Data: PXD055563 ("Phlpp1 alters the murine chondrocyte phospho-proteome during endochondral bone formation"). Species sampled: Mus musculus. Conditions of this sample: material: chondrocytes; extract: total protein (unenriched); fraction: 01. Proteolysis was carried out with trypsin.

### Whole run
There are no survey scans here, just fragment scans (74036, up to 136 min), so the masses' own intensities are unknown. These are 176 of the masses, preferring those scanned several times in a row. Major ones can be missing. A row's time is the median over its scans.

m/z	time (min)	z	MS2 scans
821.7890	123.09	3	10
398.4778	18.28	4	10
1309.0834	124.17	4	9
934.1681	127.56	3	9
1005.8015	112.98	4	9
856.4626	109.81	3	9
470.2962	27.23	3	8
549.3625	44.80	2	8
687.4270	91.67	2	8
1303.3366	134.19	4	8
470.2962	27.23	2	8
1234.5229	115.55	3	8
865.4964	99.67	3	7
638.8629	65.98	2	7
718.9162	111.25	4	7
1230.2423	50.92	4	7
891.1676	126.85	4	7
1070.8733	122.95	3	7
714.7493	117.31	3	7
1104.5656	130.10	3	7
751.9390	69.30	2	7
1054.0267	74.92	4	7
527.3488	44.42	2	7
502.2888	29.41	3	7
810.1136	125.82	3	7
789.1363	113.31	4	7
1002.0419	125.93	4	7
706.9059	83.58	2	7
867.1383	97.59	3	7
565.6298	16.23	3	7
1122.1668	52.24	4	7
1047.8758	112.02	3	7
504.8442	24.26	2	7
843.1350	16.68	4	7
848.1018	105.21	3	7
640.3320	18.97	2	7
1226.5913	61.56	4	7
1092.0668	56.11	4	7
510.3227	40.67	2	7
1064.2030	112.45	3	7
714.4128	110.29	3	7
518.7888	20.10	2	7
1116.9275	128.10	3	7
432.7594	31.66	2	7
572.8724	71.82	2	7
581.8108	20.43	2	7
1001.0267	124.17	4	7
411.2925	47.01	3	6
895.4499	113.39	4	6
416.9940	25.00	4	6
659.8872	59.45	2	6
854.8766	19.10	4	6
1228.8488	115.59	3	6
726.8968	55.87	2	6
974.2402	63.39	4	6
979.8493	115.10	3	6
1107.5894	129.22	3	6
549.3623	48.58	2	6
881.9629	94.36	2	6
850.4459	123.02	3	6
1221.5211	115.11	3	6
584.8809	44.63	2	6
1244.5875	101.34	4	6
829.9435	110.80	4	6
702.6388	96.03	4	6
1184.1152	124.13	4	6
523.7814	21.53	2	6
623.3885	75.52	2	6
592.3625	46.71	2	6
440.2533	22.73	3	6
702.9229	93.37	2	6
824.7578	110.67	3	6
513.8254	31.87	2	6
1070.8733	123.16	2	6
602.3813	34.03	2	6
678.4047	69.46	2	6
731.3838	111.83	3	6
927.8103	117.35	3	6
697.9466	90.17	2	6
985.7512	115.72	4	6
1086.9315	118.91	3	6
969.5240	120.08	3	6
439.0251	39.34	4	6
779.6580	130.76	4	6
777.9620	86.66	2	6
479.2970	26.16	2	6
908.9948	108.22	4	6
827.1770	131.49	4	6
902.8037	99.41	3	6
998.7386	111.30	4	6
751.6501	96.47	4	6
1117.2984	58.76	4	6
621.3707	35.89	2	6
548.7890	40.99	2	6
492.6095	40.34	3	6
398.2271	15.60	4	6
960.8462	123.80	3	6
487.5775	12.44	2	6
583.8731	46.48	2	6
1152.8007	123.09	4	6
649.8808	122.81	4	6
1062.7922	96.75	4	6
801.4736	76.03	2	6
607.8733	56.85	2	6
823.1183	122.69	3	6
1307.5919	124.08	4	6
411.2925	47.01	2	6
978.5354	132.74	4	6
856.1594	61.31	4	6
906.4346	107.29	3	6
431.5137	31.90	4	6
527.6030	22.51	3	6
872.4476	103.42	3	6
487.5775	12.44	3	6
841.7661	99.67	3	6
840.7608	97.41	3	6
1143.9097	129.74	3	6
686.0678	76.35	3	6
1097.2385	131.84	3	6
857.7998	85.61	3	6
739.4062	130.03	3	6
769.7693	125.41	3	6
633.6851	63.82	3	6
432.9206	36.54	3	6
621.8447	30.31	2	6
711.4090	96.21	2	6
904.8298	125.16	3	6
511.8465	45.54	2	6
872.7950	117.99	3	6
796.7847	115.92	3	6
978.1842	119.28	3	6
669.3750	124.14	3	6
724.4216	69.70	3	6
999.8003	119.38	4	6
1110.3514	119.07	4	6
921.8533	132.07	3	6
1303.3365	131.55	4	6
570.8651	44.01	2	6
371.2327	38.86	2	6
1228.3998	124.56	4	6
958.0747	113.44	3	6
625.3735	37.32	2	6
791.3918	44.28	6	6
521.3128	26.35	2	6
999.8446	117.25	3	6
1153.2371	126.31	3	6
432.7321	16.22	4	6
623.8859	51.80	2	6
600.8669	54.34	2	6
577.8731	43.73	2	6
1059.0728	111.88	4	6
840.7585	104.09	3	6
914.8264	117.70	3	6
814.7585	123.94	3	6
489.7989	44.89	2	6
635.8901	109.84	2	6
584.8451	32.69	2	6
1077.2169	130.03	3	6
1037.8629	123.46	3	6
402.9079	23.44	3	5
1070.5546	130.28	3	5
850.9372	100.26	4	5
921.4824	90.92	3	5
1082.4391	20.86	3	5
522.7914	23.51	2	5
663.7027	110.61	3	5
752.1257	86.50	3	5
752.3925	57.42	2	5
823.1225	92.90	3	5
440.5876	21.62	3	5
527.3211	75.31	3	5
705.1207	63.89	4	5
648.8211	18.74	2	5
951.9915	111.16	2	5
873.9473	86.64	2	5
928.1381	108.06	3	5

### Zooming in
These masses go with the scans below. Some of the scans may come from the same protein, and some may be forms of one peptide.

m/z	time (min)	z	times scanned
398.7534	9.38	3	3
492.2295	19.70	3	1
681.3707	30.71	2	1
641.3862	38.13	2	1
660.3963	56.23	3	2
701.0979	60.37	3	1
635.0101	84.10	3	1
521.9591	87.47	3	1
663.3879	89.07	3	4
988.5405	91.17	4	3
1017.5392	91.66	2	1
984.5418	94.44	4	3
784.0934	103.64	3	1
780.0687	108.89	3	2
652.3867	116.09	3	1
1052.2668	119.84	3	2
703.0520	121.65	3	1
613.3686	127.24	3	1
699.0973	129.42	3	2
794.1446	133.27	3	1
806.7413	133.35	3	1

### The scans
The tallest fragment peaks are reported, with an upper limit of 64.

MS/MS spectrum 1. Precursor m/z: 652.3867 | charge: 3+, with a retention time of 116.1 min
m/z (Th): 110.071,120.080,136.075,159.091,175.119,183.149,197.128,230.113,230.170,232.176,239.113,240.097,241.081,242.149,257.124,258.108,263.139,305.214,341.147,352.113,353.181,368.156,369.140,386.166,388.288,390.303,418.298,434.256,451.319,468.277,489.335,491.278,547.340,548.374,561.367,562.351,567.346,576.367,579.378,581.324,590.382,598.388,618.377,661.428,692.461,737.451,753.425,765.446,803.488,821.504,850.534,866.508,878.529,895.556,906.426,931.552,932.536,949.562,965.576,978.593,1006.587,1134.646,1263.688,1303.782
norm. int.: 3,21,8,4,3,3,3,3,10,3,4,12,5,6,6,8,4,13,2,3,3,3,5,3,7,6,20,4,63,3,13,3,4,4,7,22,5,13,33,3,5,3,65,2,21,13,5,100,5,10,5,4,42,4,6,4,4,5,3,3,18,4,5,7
Call: [TMTpro]-IAEFLQQELQK[TMTpro] - 99%
Identified fragments:
120.080	imm(F)
230.113	QE-CO internal
240.097	QE-H2O internal
242.149	LQ internal
257.124	QQ internal
258.108	QE internal
305.214	cleaved tag
368.156	QQE-H2O internal
386.166	QQE internal
390.303	a1
418.298	b1
451.319	y1
489.335	b2
561.367	y2-H2O
562.351	y2-NH3
579.378	y2
590.382	a3
618.377	b3
692.461	y3
737.451	a4
765.446	b4
803.488	y4-H2O
821.504	y4
850.534	a5
878.529	b5
931.552	y5-H2O
932.536	y5-NH3
949.562	y5
978.593	a6
1006.587	b6
1134.646	b7
1263.688	b8

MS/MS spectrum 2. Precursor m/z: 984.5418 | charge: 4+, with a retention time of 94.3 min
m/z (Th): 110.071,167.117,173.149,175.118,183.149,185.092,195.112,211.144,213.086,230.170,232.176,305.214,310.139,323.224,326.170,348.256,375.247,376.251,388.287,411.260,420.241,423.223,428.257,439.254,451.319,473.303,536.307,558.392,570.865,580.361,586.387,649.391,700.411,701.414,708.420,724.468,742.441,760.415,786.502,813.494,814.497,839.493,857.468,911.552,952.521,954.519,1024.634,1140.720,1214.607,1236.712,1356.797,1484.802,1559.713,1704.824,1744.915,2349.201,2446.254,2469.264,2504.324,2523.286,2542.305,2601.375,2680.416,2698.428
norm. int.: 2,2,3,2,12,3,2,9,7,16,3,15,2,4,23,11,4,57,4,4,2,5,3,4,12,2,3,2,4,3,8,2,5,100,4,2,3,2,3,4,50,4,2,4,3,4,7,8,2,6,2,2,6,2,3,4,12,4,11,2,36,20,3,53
Call: [TMTpro]-APLDIPIPDPPPK[TMTpro]DDEMETDK[TMTpro]QEK[TMTpro] - 99%
Identified fragments:
167.117	PP-CO internal
183.149	PL-CO internal
185.092	PD-CO internal
195.112	PP internal
211.144	PL internal
213.086	PD internal
305.214	cleaved tag
310.139	PDP internal
326.170	PLD internal
348.256	a1
376.251	b1
423.223	PIPD internal
439.254	PLDI internal
451.319	y1
473.303	b2
536.307	PLDIP internal
558.392	a3
570.865	y4++
580.361	y2
586.387	b3
649.391	PLDIPI internal
701.414	b4
708.420	y3
724.468	PPPK[TMTpro] internal
742.441	PPK[TMTpro]D internal
760.415	PK[TMTpro]DD internal
786.502	a5
814.497	b5
839.493	PPPK[TMTpro]D internal
857.468	PPK[TMTpro]DD internal
911.552	b6
954.519	PPPK[TMTpro]DD internal
1024.634	b7
1140.720	y4
1236.712	b9
1356.797	y6
2680.416	b19

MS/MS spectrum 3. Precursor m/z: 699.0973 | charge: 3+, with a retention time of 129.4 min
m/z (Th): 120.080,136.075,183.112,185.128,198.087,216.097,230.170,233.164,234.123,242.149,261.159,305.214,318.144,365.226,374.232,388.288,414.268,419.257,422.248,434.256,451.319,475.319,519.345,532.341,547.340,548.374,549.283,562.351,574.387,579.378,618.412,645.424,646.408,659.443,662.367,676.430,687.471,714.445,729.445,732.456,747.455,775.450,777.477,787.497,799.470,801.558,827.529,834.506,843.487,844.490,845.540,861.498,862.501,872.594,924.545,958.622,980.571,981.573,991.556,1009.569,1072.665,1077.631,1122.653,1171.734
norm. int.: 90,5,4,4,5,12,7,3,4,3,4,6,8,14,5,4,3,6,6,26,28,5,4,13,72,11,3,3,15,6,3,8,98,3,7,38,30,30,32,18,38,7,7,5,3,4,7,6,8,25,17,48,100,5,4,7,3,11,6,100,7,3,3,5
Call: [TMTpro]-NIISLLNVFTPQK[TMTpro] - 99%
Identified fragments:
120.080	imm(F)
305.214	cleaved tag
419.257	b1
451.319	y1
532.341	b2
562.351	y2-NH3
579.378	y2
645.424	b3
676.430	y3
714.445	b4-H2O
732.456	b4
777.477	y4
827.529	b5-H2O
845.540	b5
924.545	y5
958.622	b6
1072.665	b7
1171.734	b8

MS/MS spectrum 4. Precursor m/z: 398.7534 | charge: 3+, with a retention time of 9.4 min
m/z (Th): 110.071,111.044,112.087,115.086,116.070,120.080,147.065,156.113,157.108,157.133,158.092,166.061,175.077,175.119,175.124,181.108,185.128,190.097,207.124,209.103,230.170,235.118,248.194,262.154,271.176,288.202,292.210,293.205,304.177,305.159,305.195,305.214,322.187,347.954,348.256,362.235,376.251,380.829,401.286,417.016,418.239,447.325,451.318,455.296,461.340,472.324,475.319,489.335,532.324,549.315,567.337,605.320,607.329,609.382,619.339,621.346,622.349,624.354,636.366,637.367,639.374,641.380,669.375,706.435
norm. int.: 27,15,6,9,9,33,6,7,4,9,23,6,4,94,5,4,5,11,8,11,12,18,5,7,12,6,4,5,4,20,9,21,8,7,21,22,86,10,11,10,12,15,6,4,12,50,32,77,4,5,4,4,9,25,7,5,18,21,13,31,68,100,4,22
Call: unassigned

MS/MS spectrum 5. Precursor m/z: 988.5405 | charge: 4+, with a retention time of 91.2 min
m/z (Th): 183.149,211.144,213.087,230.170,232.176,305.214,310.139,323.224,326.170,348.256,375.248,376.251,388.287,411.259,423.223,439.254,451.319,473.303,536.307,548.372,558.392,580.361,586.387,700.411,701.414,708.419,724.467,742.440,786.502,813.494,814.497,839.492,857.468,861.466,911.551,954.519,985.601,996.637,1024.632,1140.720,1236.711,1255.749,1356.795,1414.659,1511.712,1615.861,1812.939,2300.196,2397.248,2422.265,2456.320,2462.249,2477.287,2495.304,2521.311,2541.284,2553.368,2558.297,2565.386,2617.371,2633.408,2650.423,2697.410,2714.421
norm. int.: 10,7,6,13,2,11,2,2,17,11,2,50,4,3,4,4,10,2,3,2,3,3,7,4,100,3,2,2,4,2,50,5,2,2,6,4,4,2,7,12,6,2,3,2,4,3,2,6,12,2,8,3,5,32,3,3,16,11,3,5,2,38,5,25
Compared with scan 2, the neutral mass is about 15.99 Da heavier. Shared peaks include scan 2's b6, b7, b9, y1, y2, y3, y4 and y6.
Call: [TMTpro]-APLDIPIPDPPPK[TMTpro]DDEM[Oxidation]ETDK[TMTpro]QEK[TMTpro] - 99%
Identified fragments:
183.149	PL-CO internal
211.144	PL internal
213.087	PD internal
305.214	cleaved tag
310.139	PDP internal
326.170	PLD internal
348.256	a1
376.251	b1
423.223	PIPD internal
439.254	PLDI internal
451.319	y1
473.303	b2
536.307	PLDIP internal
558.392	a3
580.361	y2
586.387	b3
701.414	b4
708.419	y3
724.467	PPPK[TMTpro] internal
742.440	PPK[TMTpro]D internal
786.502	a5
814.497	b5
839.492	PPPK[TMTpro]D internal
857.468	PPK[TMTpro]DD internal
911.551	b6
954.519	PPPK[TMTpro]DD internal
996.637	a7
1024.632	b7
1140.720	y4
1236.711	b9
1255.749	y5
1356.795	y6
1812.939	y10-CH4SO
2521.311	y13
2697.410	y15-H2O

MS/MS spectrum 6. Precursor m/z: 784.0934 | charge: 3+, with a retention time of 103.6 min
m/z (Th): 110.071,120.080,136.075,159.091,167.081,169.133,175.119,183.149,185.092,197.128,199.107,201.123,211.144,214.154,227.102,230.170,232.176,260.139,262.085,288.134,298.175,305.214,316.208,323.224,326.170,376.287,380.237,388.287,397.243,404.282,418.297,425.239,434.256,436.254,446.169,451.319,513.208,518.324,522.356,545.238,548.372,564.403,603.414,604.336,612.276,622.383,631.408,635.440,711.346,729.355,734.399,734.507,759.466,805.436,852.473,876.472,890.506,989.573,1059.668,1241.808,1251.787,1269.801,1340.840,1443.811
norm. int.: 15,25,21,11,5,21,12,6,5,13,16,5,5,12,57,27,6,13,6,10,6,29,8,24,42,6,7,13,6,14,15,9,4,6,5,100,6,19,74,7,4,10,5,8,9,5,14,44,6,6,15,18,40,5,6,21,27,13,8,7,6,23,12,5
Call: TWGADVVNM[Oxidation]TTVPEVVLAK[TMTpro] - 90%
Identified fragments:
159.091	imm(W)
260.139	a2
288.134	b2
298.175	TVP internal
305.214	cleaved tag
326.170	VPE internal
425.239	VPEV internal
451.319	y1
513.208	b5-H2O
522.356	y2
612.276	b6-H2O
635.440	y3
711.346	b7-H2O
729.355	b7
734.507	y4
852.473	y13-NH3++
1059.668	y7

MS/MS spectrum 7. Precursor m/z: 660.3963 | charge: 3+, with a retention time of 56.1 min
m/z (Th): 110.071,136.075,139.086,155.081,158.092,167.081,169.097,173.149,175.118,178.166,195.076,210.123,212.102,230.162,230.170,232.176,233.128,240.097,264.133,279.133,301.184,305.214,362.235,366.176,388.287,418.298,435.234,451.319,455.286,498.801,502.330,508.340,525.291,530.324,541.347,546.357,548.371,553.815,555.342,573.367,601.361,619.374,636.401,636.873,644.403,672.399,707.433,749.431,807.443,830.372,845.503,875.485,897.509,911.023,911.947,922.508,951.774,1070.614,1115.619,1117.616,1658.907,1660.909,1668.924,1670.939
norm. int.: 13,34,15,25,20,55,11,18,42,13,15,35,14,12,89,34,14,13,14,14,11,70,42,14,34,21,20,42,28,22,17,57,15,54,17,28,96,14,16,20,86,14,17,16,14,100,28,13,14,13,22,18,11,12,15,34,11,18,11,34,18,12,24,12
Call: [TMTpro]-GK[TMTpro]DSLYAQGK[TMTpro] - 99%
Identified fragments:
136.075	imm(Y)
305.214	cleaved tag
362.235	b1
451.319	y1
455.286	b3++
498.801	b4++
508.340	y2
555.342	b5++
619.374	y3-NH3
636.401	y3
636.873	b6++
672.399	b7++
707.433	y4
1070.614	y7

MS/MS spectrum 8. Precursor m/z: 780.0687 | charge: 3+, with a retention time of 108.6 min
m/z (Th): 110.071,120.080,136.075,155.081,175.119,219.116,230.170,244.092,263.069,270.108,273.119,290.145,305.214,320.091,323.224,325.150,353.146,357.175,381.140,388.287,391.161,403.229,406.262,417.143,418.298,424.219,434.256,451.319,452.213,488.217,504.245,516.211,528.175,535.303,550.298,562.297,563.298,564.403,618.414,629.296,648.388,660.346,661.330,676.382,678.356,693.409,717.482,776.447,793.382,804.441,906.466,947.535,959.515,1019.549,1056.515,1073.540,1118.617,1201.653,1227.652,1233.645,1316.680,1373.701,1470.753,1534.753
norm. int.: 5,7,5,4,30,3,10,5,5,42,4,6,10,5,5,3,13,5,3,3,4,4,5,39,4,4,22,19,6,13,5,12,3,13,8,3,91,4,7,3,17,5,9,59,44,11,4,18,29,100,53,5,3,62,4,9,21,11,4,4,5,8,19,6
Call: [TMTpro]-EEIQPGDM[Oxidation]VIIDQFIDR - 99%
Identified fragments:
120.080	imm(F)
155.081	PG internal
175.119	y1
244.092	DQ internal
263.069	DM[Oxidation] internal
270.108	PGD internal
273.119	y2-NH3
290.145	y2
305.214	cleaved tag
320.091	GDM[Oxidation] internal
357.175	IDQ internal
391.161	DQF internal
403.229	y3
406.262	a1
417.143	PGDM[Oxidation] internal
434.256	b1
504.245	IDQF internal
516.211	PGDM[Oxidation]V internal
535.303	a2
550.298	y4
563.298	b2
629.296	PGDM[Oxidation]VI internal
648.388	a3
660.346	y5-H2O
661.330	y5-NH3
676.382	b3
678.356	y5
776.447	a4
793.382	y6
804.441	b4
906.466	y7
1019.549	y8
1056.515	b7-NH3
1073.540	b7
1118.617	y9
1201.653	y10-CH4SO
1316.680	y11-CH4SO
1373.701	y12-CH4SO
1470.753	y13-CH4SO
1534.753	y13

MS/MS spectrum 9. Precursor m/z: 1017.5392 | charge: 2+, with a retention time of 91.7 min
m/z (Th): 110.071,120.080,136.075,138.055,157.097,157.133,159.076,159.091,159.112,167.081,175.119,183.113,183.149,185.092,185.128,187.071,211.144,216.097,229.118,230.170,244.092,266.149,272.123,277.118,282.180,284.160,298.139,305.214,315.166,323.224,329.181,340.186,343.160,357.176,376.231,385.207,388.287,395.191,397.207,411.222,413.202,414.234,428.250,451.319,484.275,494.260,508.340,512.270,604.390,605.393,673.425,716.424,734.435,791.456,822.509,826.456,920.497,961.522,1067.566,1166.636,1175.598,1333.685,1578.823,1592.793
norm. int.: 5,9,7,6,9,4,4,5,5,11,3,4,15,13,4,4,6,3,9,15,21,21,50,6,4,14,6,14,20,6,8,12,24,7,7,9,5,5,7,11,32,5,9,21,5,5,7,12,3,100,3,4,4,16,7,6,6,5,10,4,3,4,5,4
Call: VGDAIPSVEVFEGEPGK[TMTpro] - 99%
Identified fragments:
120.080	imm(F)
157.097	b2
244.092	GDA internal
266.149	PSV-H2O internal
272.123	b3
282.180	AIP internal
284.160	PSV internal
305.214	cleaved tag
315.166	a4
343.160	b4
357.176	GDAI internal
397.207	DAIP internal
413.202	PSVE internal
451.319	y1
508.340	y2
512.270	PSVEV internal
605.393	y3
716.424	y4-H2O
734.435	y4
791.456	y5
920.497	y6
1067.566	y7
1166.636	y8
1578.823	y12

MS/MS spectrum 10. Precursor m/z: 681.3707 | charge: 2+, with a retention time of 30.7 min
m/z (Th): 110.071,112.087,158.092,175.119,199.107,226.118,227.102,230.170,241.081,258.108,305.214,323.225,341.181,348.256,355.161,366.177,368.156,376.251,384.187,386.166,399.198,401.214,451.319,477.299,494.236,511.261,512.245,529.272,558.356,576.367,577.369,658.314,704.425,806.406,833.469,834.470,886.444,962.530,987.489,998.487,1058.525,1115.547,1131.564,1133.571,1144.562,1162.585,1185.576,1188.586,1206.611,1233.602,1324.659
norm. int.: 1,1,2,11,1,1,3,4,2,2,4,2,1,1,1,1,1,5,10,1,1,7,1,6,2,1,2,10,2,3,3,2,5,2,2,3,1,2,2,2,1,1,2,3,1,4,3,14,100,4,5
Call: [TMTpro]-ATVQEQPER - 99%
Identified fragments:
112.087	imm(R-NH3)
158.092	y1-NH3
175.119	y1
305.214	cleaved tag
348.256	a1
355.161	EQP internal
368.156	QEQ-H2O internal
376.251	b1
384.187	y3-NH3
386.166	QEQ internal
401.214	y3
477.299	b2
511.261	y4-H2O
512.245	y4-NH3
529.272	y4
558.356	b3-H2O
576.367	b3
658.314	y5
704.425	b4
833.469	b5

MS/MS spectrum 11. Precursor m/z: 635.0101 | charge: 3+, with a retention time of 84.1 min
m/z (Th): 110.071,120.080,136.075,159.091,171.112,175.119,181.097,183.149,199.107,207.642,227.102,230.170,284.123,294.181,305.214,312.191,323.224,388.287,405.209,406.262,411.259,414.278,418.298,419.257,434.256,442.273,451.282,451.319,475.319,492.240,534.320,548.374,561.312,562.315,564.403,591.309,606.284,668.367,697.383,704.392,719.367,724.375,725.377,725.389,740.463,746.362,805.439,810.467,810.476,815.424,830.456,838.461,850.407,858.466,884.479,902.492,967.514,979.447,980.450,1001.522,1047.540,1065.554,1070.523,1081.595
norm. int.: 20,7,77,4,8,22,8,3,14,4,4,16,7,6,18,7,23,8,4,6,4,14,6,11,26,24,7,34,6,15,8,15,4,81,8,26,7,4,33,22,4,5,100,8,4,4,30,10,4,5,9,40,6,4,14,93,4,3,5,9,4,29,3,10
Call: [TMTpro]-EQYIYPTIVSTER - 99%
Identified fragments:
136.075	imm(Y)
171.112	PT-CO internal
175.119	y1
181.097	PT-H2O internal
199.107	PT internal
294.181	PTI-H2O internal
305.214	cleaved tag
312.191	PTI internal
405.209	y3
406.262	a1
411.259	PTIV internal
434.256	b1
492.240	y4
534.320	a2
562.315	b2
591.309	y5
697.383	a3
704.392	y6
725.377	b3
805.439	y7
810.467	a4
838.461	b4
884.479	y8-H2O
902.492	y8
1001.522	b5
1047.540	y9-H2O
1065.554	y9

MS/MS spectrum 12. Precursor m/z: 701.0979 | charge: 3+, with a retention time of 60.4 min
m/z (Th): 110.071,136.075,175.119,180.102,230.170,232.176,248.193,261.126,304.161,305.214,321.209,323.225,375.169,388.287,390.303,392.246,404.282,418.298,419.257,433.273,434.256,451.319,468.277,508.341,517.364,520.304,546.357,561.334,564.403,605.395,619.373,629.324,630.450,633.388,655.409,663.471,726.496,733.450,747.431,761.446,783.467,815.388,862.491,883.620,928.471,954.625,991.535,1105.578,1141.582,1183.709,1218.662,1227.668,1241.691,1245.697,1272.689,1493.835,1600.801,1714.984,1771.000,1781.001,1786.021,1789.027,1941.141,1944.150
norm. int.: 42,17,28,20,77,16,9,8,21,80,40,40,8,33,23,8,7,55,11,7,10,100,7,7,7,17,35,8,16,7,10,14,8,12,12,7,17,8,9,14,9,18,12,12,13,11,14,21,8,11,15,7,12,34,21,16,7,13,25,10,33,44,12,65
Call: [TMTpro]-LQSQTENLK[TMTpro]K[TMTpro] - 99%
Identified fragments:
305.214	cleaved tag
390.303	a1
418.298	b1
451.319	y1
546.357	b2
605.395	a3
633.388	b3
733.450	a4
761.446	b4
862.491	b5
883.620	y2
991.535	b6
1105.578	b7
1218.662	b8

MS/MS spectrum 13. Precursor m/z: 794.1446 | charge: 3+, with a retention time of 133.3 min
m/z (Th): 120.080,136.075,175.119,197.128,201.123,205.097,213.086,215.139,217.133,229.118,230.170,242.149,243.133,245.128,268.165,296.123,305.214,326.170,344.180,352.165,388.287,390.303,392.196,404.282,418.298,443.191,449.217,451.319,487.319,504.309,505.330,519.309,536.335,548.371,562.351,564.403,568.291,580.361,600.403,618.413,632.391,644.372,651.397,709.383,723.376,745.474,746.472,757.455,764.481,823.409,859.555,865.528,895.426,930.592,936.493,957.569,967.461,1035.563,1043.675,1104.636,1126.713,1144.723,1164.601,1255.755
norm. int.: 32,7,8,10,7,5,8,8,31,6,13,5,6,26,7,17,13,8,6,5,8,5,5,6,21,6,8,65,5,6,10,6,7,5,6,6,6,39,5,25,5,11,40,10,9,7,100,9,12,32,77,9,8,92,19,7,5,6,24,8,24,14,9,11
Call: [TMTpro]-LSLQLALTELETLAEK[TMTpro] - 99%
Identified fragments:
197.128	LT-H2O internal
201.123	SL internal
215.139	LT internal
242.149	LQ internal
243.133	EL internal
305.214	cleaved tag
326.170	LTE-H2O internal
344.180	LTE internal
390.303	a1
418.298	b1
451.319	y1
487.319	b2-H2O
505.330	b2
562.351	y2-H2O
580.361	y2
600.403	b3-H2O
618.413	b3
651.397	y3
746.472	b4
764.481	y4
859.555	b5
865.528	y5
930.592	b6
1043.675	b7
1126.713	b8-H2O
1144.723	b8
1255.755	b9-H2O
Another precursor seems to contribute: [TMTpro]-TTSNDIVEIFTVLGIEAVR (3+), giving y1 175.119, y6 644.372, y7 757.455, b5 823.409, b6 936.493, y9 957.569, b7 1035.563, y10 1104.636, b8 1164.601

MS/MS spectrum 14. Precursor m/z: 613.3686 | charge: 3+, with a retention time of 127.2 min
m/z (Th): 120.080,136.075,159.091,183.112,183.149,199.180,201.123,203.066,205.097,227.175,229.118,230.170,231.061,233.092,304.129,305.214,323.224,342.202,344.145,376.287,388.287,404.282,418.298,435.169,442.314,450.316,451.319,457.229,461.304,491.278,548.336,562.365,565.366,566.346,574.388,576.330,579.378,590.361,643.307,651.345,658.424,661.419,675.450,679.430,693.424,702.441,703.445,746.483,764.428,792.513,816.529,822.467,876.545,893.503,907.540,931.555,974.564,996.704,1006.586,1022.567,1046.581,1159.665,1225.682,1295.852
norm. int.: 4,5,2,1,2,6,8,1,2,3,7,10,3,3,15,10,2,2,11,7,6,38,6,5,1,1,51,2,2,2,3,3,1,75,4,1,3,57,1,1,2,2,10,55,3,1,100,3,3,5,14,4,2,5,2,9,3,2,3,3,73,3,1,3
Call: [TMTpro]-VWLIDDILDK[TMTpro] - 99%
Identified fragments:
159.091	imm(W)
199.180	LI-CO internal
201.123	ID-CO internal
203.066	DD-CO internal
227.175	LI internal
229.118	ID internal
231.061	DD internal
305.214	cleaved tag
342.202	LID internal
344.145	IDD internal
376.287	a1
404.282	b1
451.319	y1
457.229	LIDD internal
548.336	y2-H2O
562.365	a2
566.346	y2
590.361	b2
661.419	y3-H2O
675.450	a3
679.430	y3
703.445	b3
792.513	y4
816.529	b4
907.540	y5
931.555	b5
1022.567	y6
1046.581	b6
1159.665	b7

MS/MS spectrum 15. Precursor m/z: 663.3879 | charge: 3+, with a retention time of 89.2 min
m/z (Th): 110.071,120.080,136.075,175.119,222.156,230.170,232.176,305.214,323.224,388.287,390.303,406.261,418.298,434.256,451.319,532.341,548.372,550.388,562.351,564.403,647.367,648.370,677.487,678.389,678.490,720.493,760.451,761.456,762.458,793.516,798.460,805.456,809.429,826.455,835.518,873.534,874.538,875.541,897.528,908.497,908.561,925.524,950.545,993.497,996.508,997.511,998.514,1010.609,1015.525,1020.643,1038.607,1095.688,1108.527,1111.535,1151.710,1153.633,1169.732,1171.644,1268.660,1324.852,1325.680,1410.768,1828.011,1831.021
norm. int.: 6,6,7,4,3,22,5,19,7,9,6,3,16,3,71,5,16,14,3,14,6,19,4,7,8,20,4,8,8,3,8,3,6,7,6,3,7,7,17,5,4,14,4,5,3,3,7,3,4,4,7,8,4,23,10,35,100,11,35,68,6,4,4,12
Call: [TMTpro]-RFSMVIDN[Deamidated]GIVK[TMTpro] - 99%
Identified fragments:
120.080	imm(F)
305.214	cleaved tag
451.319	y1
550.388	y2
647.367	y9++
678.389	b3-NH3
720.493	y4
798.460	a4
809.429	b4-NH3
826.455	b4
835.518	y5
897.528	a5
908.497	b5-NH3
925.524	b5
950.545	y6
1010.609	a6
1038.607	b6
1153.633	b7
1268.660	b8
1325.680	b9

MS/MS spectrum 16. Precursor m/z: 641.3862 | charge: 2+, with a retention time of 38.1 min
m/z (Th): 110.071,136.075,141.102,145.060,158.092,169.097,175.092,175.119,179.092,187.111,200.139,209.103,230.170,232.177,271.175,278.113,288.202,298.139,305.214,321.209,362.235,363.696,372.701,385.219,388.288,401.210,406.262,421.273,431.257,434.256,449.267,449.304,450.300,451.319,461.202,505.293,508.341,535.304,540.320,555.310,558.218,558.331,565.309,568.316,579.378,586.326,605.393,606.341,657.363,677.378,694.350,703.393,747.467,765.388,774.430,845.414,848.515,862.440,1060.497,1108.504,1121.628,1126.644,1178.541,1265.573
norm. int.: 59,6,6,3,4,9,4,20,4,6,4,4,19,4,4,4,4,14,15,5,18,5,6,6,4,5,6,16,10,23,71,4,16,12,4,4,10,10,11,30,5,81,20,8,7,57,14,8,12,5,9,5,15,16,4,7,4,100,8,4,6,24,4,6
Call: [TMTpro]-ETPAAGK[TMTpro] - 60% or another sequence or form - 40%
Identified fragments:
305.214	cleaved tag
406.262	a1
434.256	b1
451.319	y1
508.341	y2
535.304	b2
579.378	y3
703.393	b4
747.467	y5
774.430	b5
848.515	y6

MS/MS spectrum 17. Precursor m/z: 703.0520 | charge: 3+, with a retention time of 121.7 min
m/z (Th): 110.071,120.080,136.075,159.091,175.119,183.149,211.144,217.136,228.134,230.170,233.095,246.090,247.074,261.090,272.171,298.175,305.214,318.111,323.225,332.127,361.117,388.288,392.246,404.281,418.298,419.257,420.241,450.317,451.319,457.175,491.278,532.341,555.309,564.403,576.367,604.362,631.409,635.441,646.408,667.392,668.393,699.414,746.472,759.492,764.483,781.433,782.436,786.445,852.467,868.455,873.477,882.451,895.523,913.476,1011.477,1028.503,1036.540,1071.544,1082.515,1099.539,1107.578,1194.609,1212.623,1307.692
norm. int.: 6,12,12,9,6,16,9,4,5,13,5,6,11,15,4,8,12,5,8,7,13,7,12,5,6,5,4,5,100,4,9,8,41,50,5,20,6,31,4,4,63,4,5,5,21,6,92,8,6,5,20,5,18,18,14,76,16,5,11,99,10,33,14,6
Call: [TMTpro]-SYLNMDAIMEAIK[TMTpro] - 99%
Identified fragments:
136.075	imm(Y)
228.134	LN internal
233.095	ME-CO internal
246.090	NM internal
247.074	MD internal
261.090	ME internal
305.214	cleaved tag
318.111	MDA internal
332.127	MEA internal
361.117	NMD internal
392.246	b1
451.319	y1
555.309	b2
564.403	y2
635.441	y3
668.393	b3
746.472	y4-H2O
764.483	y4
782.436	b4
895.523	y5
913.476	b5
1011.477	b6-NH3
1028.503	b6
1071.544	a7
1082.515	b7-NH3
1099.539	b7
1194.609	b8-H2O
1212.623	b8
1307.692	y9-H2O

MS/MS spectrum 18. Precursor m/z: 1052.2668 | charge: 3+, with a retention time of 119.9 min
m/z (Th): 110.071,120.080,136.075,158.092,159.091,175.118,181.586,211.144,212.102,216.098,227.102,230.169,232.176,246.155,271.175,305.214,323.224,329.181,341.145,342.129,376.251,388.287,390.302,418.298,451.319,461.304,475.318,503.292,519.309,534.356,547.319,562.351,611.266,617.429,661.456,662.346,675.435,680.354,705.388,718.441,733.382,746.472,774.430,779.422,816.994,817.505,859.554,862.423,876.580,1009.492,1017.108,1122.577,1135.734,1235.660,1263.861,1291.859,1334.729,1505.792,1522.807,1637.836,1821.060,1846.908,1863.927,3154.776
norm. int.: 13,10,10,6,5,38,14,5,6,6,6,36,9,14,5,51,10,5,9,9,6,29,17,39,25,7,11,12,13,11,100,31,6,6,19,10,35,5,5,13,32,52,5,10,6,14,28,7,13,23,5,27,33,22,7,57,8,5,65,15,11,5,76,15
Call: [TMTpro]-LGSLALK[TMTpro]PEDSTVLLFEADTSALR - 99%
Identified fragments:
120.080	imm(F)
158.092	y1-NH3
175.118	y1
227.102	PE internal
271.175	y2-NH3
305.214	cleaved tag
329.181	GSLA internal
342.129	PED internal
390.302	a1
418.298	b1
475.318	b2
534.356	a3
547.319	y5
562.351	b3
617.429	ALK[TMTpro] internal
662.346	y6
675.435	b4
733.382	y7
746.472	b5
774.430	K[TMTpro]PED internal
816.994	b10++
859.554	b6
862.423	y8
1009.492	y9
1017.108	b14++
1122.577	y10
1235.660	y11
1263.861	a7
1291.859	b7
1334.729	y12
1505.792	y14-NH3
1522.807	y14
1637.836	y15
1821.060	b12
1846.908	y17-NH3
1863.927	y17
3154.776	precursor

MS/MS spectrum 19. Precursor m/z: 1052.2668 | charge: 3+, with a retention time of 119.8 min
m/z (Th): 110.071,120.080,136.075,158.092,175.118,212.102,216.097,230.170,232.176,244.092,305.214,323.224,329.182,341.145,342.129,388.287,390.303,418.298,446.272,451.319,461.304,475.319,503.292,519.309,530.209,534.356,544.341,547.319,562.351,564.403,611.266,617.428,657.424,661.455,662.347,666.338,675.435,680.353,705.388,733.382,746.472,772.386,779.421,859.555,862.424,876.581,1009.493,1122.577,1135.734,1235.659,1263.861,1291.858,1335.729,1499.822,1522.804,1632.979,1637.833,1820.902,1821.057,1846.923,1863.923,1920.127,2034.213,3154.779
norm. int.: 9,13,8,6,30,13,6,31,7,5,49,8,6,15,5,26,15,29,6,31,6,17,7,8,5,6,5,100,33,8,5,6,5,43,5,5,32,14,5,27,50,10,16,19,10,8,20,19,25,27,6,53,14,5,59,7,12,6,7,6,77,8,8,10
The same precursor as scan 18 and at about the same time. Shared peaks include that scan's y7, y8, y9, y10, y11, y14, y15 and y17.
Call: [TMTpro]-LGSLALK[TMTpro]PEDSTVLLFEADTSALR - 99%
Identified fragments:
120.080	imm(F)
158.092	y1-NH3
175.118	y1
305.214	cleaved tag
329.182	GSLA internal
342.129	PED internal
390.303	a1
418.298	b1
446.272	y4
475.319	b2
530.209	PEDST internal
534.356	a3
544.341	b3-H2O
547.319	y5
562.351	b3
617.428	ALK[TMTpro] internal
657.424	b4-H2O
662.347	y6
675.435	b4
733.382	y7
746.472	b5
859.555	b6
862.424	y8
1009.493	y9
1122.577	y10
1235.659	y11
1263.861	a7
1291.858	b7
1522.804	y14
1632.979	b10
1637.833	y15
1821.057	b12
1863.923	y17
1920.127	b13
3154.779	precursor

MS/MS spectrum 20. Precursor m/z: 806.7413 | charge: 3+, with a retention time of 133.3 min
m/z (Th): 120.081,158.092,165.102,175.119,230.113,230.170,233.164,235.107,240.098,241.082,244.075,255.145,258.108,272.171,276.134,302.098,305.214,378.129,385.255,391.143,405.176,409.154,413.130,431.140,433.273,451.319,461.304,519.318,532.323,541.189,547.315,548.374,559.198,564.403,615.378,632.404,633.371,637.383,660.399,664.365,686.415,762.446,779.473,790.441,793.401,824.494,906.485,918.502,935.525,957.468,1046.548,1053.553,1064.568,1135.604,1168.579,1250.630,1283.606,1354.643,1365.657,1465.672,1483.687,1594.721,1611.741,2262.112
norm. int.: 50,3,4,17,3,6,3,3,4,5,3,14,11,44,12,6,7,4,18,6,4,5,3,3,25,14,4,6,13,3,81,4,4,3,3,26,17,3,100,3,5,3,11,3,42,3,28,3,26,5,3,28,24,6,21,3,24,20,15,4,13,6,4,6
Call: [TMTpro]-QNLFQEADDFLC[Carbamidomethyl]TFLPR - 99%
Identified fragments:
120.081	imm(F)
158.092	y1-NH3
175.119	y1
230.113	QE-CO internal
240.098	QE-H2O internal
255.145	y2-NH3
258.108	QE internal
272.171	y2
276.134	FQ internal
302.098	ADD internal
305.214	cleaved tag
378.129	DDF internal
385.255	y3
391.143	C[Carbamidomethyl]TF-H2O internal
405.176	FQE internal
409.154	C[Carbamidomethyl]TF internal
431.140	EADD internal
433.273	b1
519.318	a2
532.323	y4
547.315	b2
632.404	a3
633.371	y5
660.399	b3
790.441	b4-NH3
793.401	y6
906.485	y7
918.502	b5-NH3
935.525	b5
1046.548	b6-H2O
1053.553	y8
1064.568	b6
1135.604	b7
1168.579	y9
1250.630	b8
1283.606	y10
1354.643	y11
1365.657	b9
1465.672	y12-H2O
1483.687	y12
1594.721	y13-NH3
1611.741	y13

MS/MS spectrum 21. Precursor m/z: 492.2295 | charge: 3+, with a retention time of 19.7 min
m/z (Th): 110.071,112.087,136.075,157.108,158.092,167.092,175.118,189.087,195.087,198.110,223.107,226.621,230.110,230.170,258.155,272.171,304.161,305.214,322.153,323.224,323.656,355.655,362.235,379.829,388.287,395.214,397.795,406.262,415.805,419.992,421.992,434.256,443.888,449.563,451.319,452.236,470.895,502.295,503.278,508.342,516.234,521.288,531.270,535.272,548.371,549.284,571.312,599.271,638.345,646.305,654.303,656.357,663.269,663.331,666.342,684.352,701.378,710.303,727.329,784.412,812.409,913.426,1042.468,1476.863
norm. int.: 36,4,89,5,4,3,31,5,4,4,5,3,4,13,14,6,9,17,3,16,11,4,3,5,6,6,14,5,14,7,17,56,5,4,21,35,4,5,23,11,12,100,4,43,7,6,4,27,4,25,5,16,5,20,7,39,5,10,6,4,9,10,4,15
Call: [TMTpro]-ESYQM[Oxidation]GHM[Oxidation]R - 99%
Identified fragments:
110.071	imm(H)
112.087	imm(R-NH3)
136.075	imm(Y)
157.108	y1-H2O
158.092	y1-NH3
167.092	GH-CO internal
175.118	y1
195.087	GH internal
198.110	y3-CH4SO++
230.110	y3++
258.155	y2-CH4SO
305.214	cleaved tag
322.153	y2
395.214	y3-CH4SO
406.262	a1
434.256	b1
452.236	y4-CH4SO
470.895	precursor-CH4SO+++
503.278	b2-H2O
516.234	y4
521.288	b2
599.271	y5-CH4SO
656.357	a3
663.269	y5
666.342	b3-H2O
684.352	b3
727.329	y6-CH4SO
784.412	a4
812.409	b4

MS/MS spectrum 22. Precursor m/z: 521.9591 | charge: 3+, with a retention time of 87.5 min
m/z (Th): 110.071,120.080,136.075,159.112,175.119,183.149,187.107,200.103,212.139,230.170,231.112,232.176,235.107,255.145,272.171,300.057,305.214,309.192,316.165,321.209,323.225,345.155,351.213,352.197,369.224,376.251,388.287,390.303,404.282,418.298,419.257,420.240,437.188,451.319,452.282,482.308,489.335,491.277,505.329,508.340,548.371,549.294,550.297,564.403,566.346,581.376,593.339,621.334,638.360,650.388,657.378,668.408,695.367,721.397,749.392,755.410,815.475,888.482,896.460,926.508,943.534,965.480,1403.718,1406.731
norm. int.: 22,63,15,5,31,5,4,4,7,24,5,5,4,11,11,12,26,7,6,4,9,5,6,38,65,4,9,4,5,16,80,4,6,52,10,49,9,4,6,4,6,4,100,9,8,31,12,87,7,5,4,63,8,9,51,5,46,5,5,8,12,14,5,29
Call: [TMTpro]-NMAQFSVLPPR - 99%
Identified fragments:
120.080	imm(F)
159.112	SV-CO internal
175.119	y1
187.107	SV internal
200.103	AQ internal
235.107	FS internal
255.145	y2-NH3
272.171	y2
305.214	cleaved tag
351.213	y3-H2O
352.197	y3-NH3
369.224	y3
419.257	b1
482.308	y4
550.297	b2
581.376	y5
593.339	a3
621.334	b3
668.408	y6
721.397	a4
749.392	b4
815.475	y7
896.460	b5
926.508	y8-NH3
943.534	y8
965.480	b6-H2O

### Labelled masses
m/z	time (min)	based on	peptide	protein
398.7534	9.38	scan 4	unknown	-
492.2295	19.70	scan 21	[TMTpro]-ESYQM[Oxidation]GHM[Oxidation]R	Adam10
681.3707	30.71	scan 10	[TMTpro]-ATVQEQPER	Chtf18
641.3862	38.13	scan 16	[TMTpro]-ETPAAGK[TMTpro] (uncertain)	-
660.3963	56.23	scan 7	[TMTpro]-GK[TMTpro]DSLYAQGK[TMTpro]	Rpl36a
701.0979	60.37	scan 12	[TMTpro]-LQSQTENLK[TMTpro]K[TMTpro]	-
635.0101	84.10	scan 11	[TMTpro]-EQYIYPTIVSTER	Pus1
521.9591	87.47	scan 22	[TMTpro]-NMAQFSVLPPR	Mtap
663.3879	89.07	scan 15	[TMTpro]-RFSMVIDN[Deamidated]GIVK[TMTpro]	Prdx5
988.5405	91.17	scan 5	[TMTpro]-APLDIPIPDPPPK[TMTpro]DDEM[Oxidation]ETDK[TMTpro]QEK[TMTpro]	Psme2
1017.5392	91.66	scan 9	VGDAIPSVEVFEGEPGK[TMTpro]	Prdx5
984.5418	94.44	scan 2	[TMTpro]-APLDIPIPDPPPK[TMTpro]DDEMETDK[TMTpro]QEK[TMTpro]	Psme2
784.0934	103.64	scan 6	TWGADVVNM[Oxidation]TTVPEVVLAK[TMTpro]	Mtap
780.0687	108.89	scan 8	[TMTpro]-EEIQPGDM[Oxidation]VIIDQFIDR	Mtap
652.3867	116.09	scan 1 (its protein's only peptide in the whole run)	[TMTpro]-IAEFLQQELQK[TMTpro]	Slfn9 (rests on one peptide)
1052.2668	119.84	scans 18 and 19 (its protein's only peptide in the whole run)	[TMTpro]-LGSLALK[TMTpro]PEDSTVLLFEADTSALR	Ncoa4 (rests on one peptide)
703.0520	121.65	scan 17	[TMTpro]-SYLNMDAIMEAIK[TMTpro]	Pcca
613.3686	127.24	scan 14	[TMTpro]-VWLIDDILDK[TMTpro]	Pus1
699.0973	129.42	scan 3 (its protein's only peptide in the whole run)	[TMTpro]-NIISLLNVFTPQK[TMTpro]	Mapk9 (or a close relative) (rests on one peptide)
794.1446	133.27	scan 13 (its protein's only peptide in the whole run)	[TMTpro]-LSLQLALTELETLAEK[TMTpro]	Arhgef10l (rests on one peptide)
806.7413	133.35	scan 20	[TMTpro]-QNLFQEADDFLC[Carbamidomethyl]TFLPR	Psme2

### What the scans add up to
- Scans 2, 5 and 20: 2 peptides of Proteasome activator complex subunit 2 (Psme2, P97372). These scans cover residues 22-38 and 62-85 of its 239 residues.
- Scans 6, 8 and 22: 3 peptides of S-methyl-5'-thioadenosine phosphorylase (Mtap, Q9CQ65). These scans cover residues 100-116, 188-206 and 272-282 of its 283 residues.
- Scans 9 and 15: 2 peptides of Peroxiredoxin-5, mitochondrial (Prdx5, P99029). These scans cover residues 54-70 and 176-187 of its 210 residues.
- Scans 11 and 14: 2 peptides of Pseudouridylate synthase 1 homolog (Pus1, Q9WU56). These scans cover residues 156-165 and 366-378 of its 423 residues.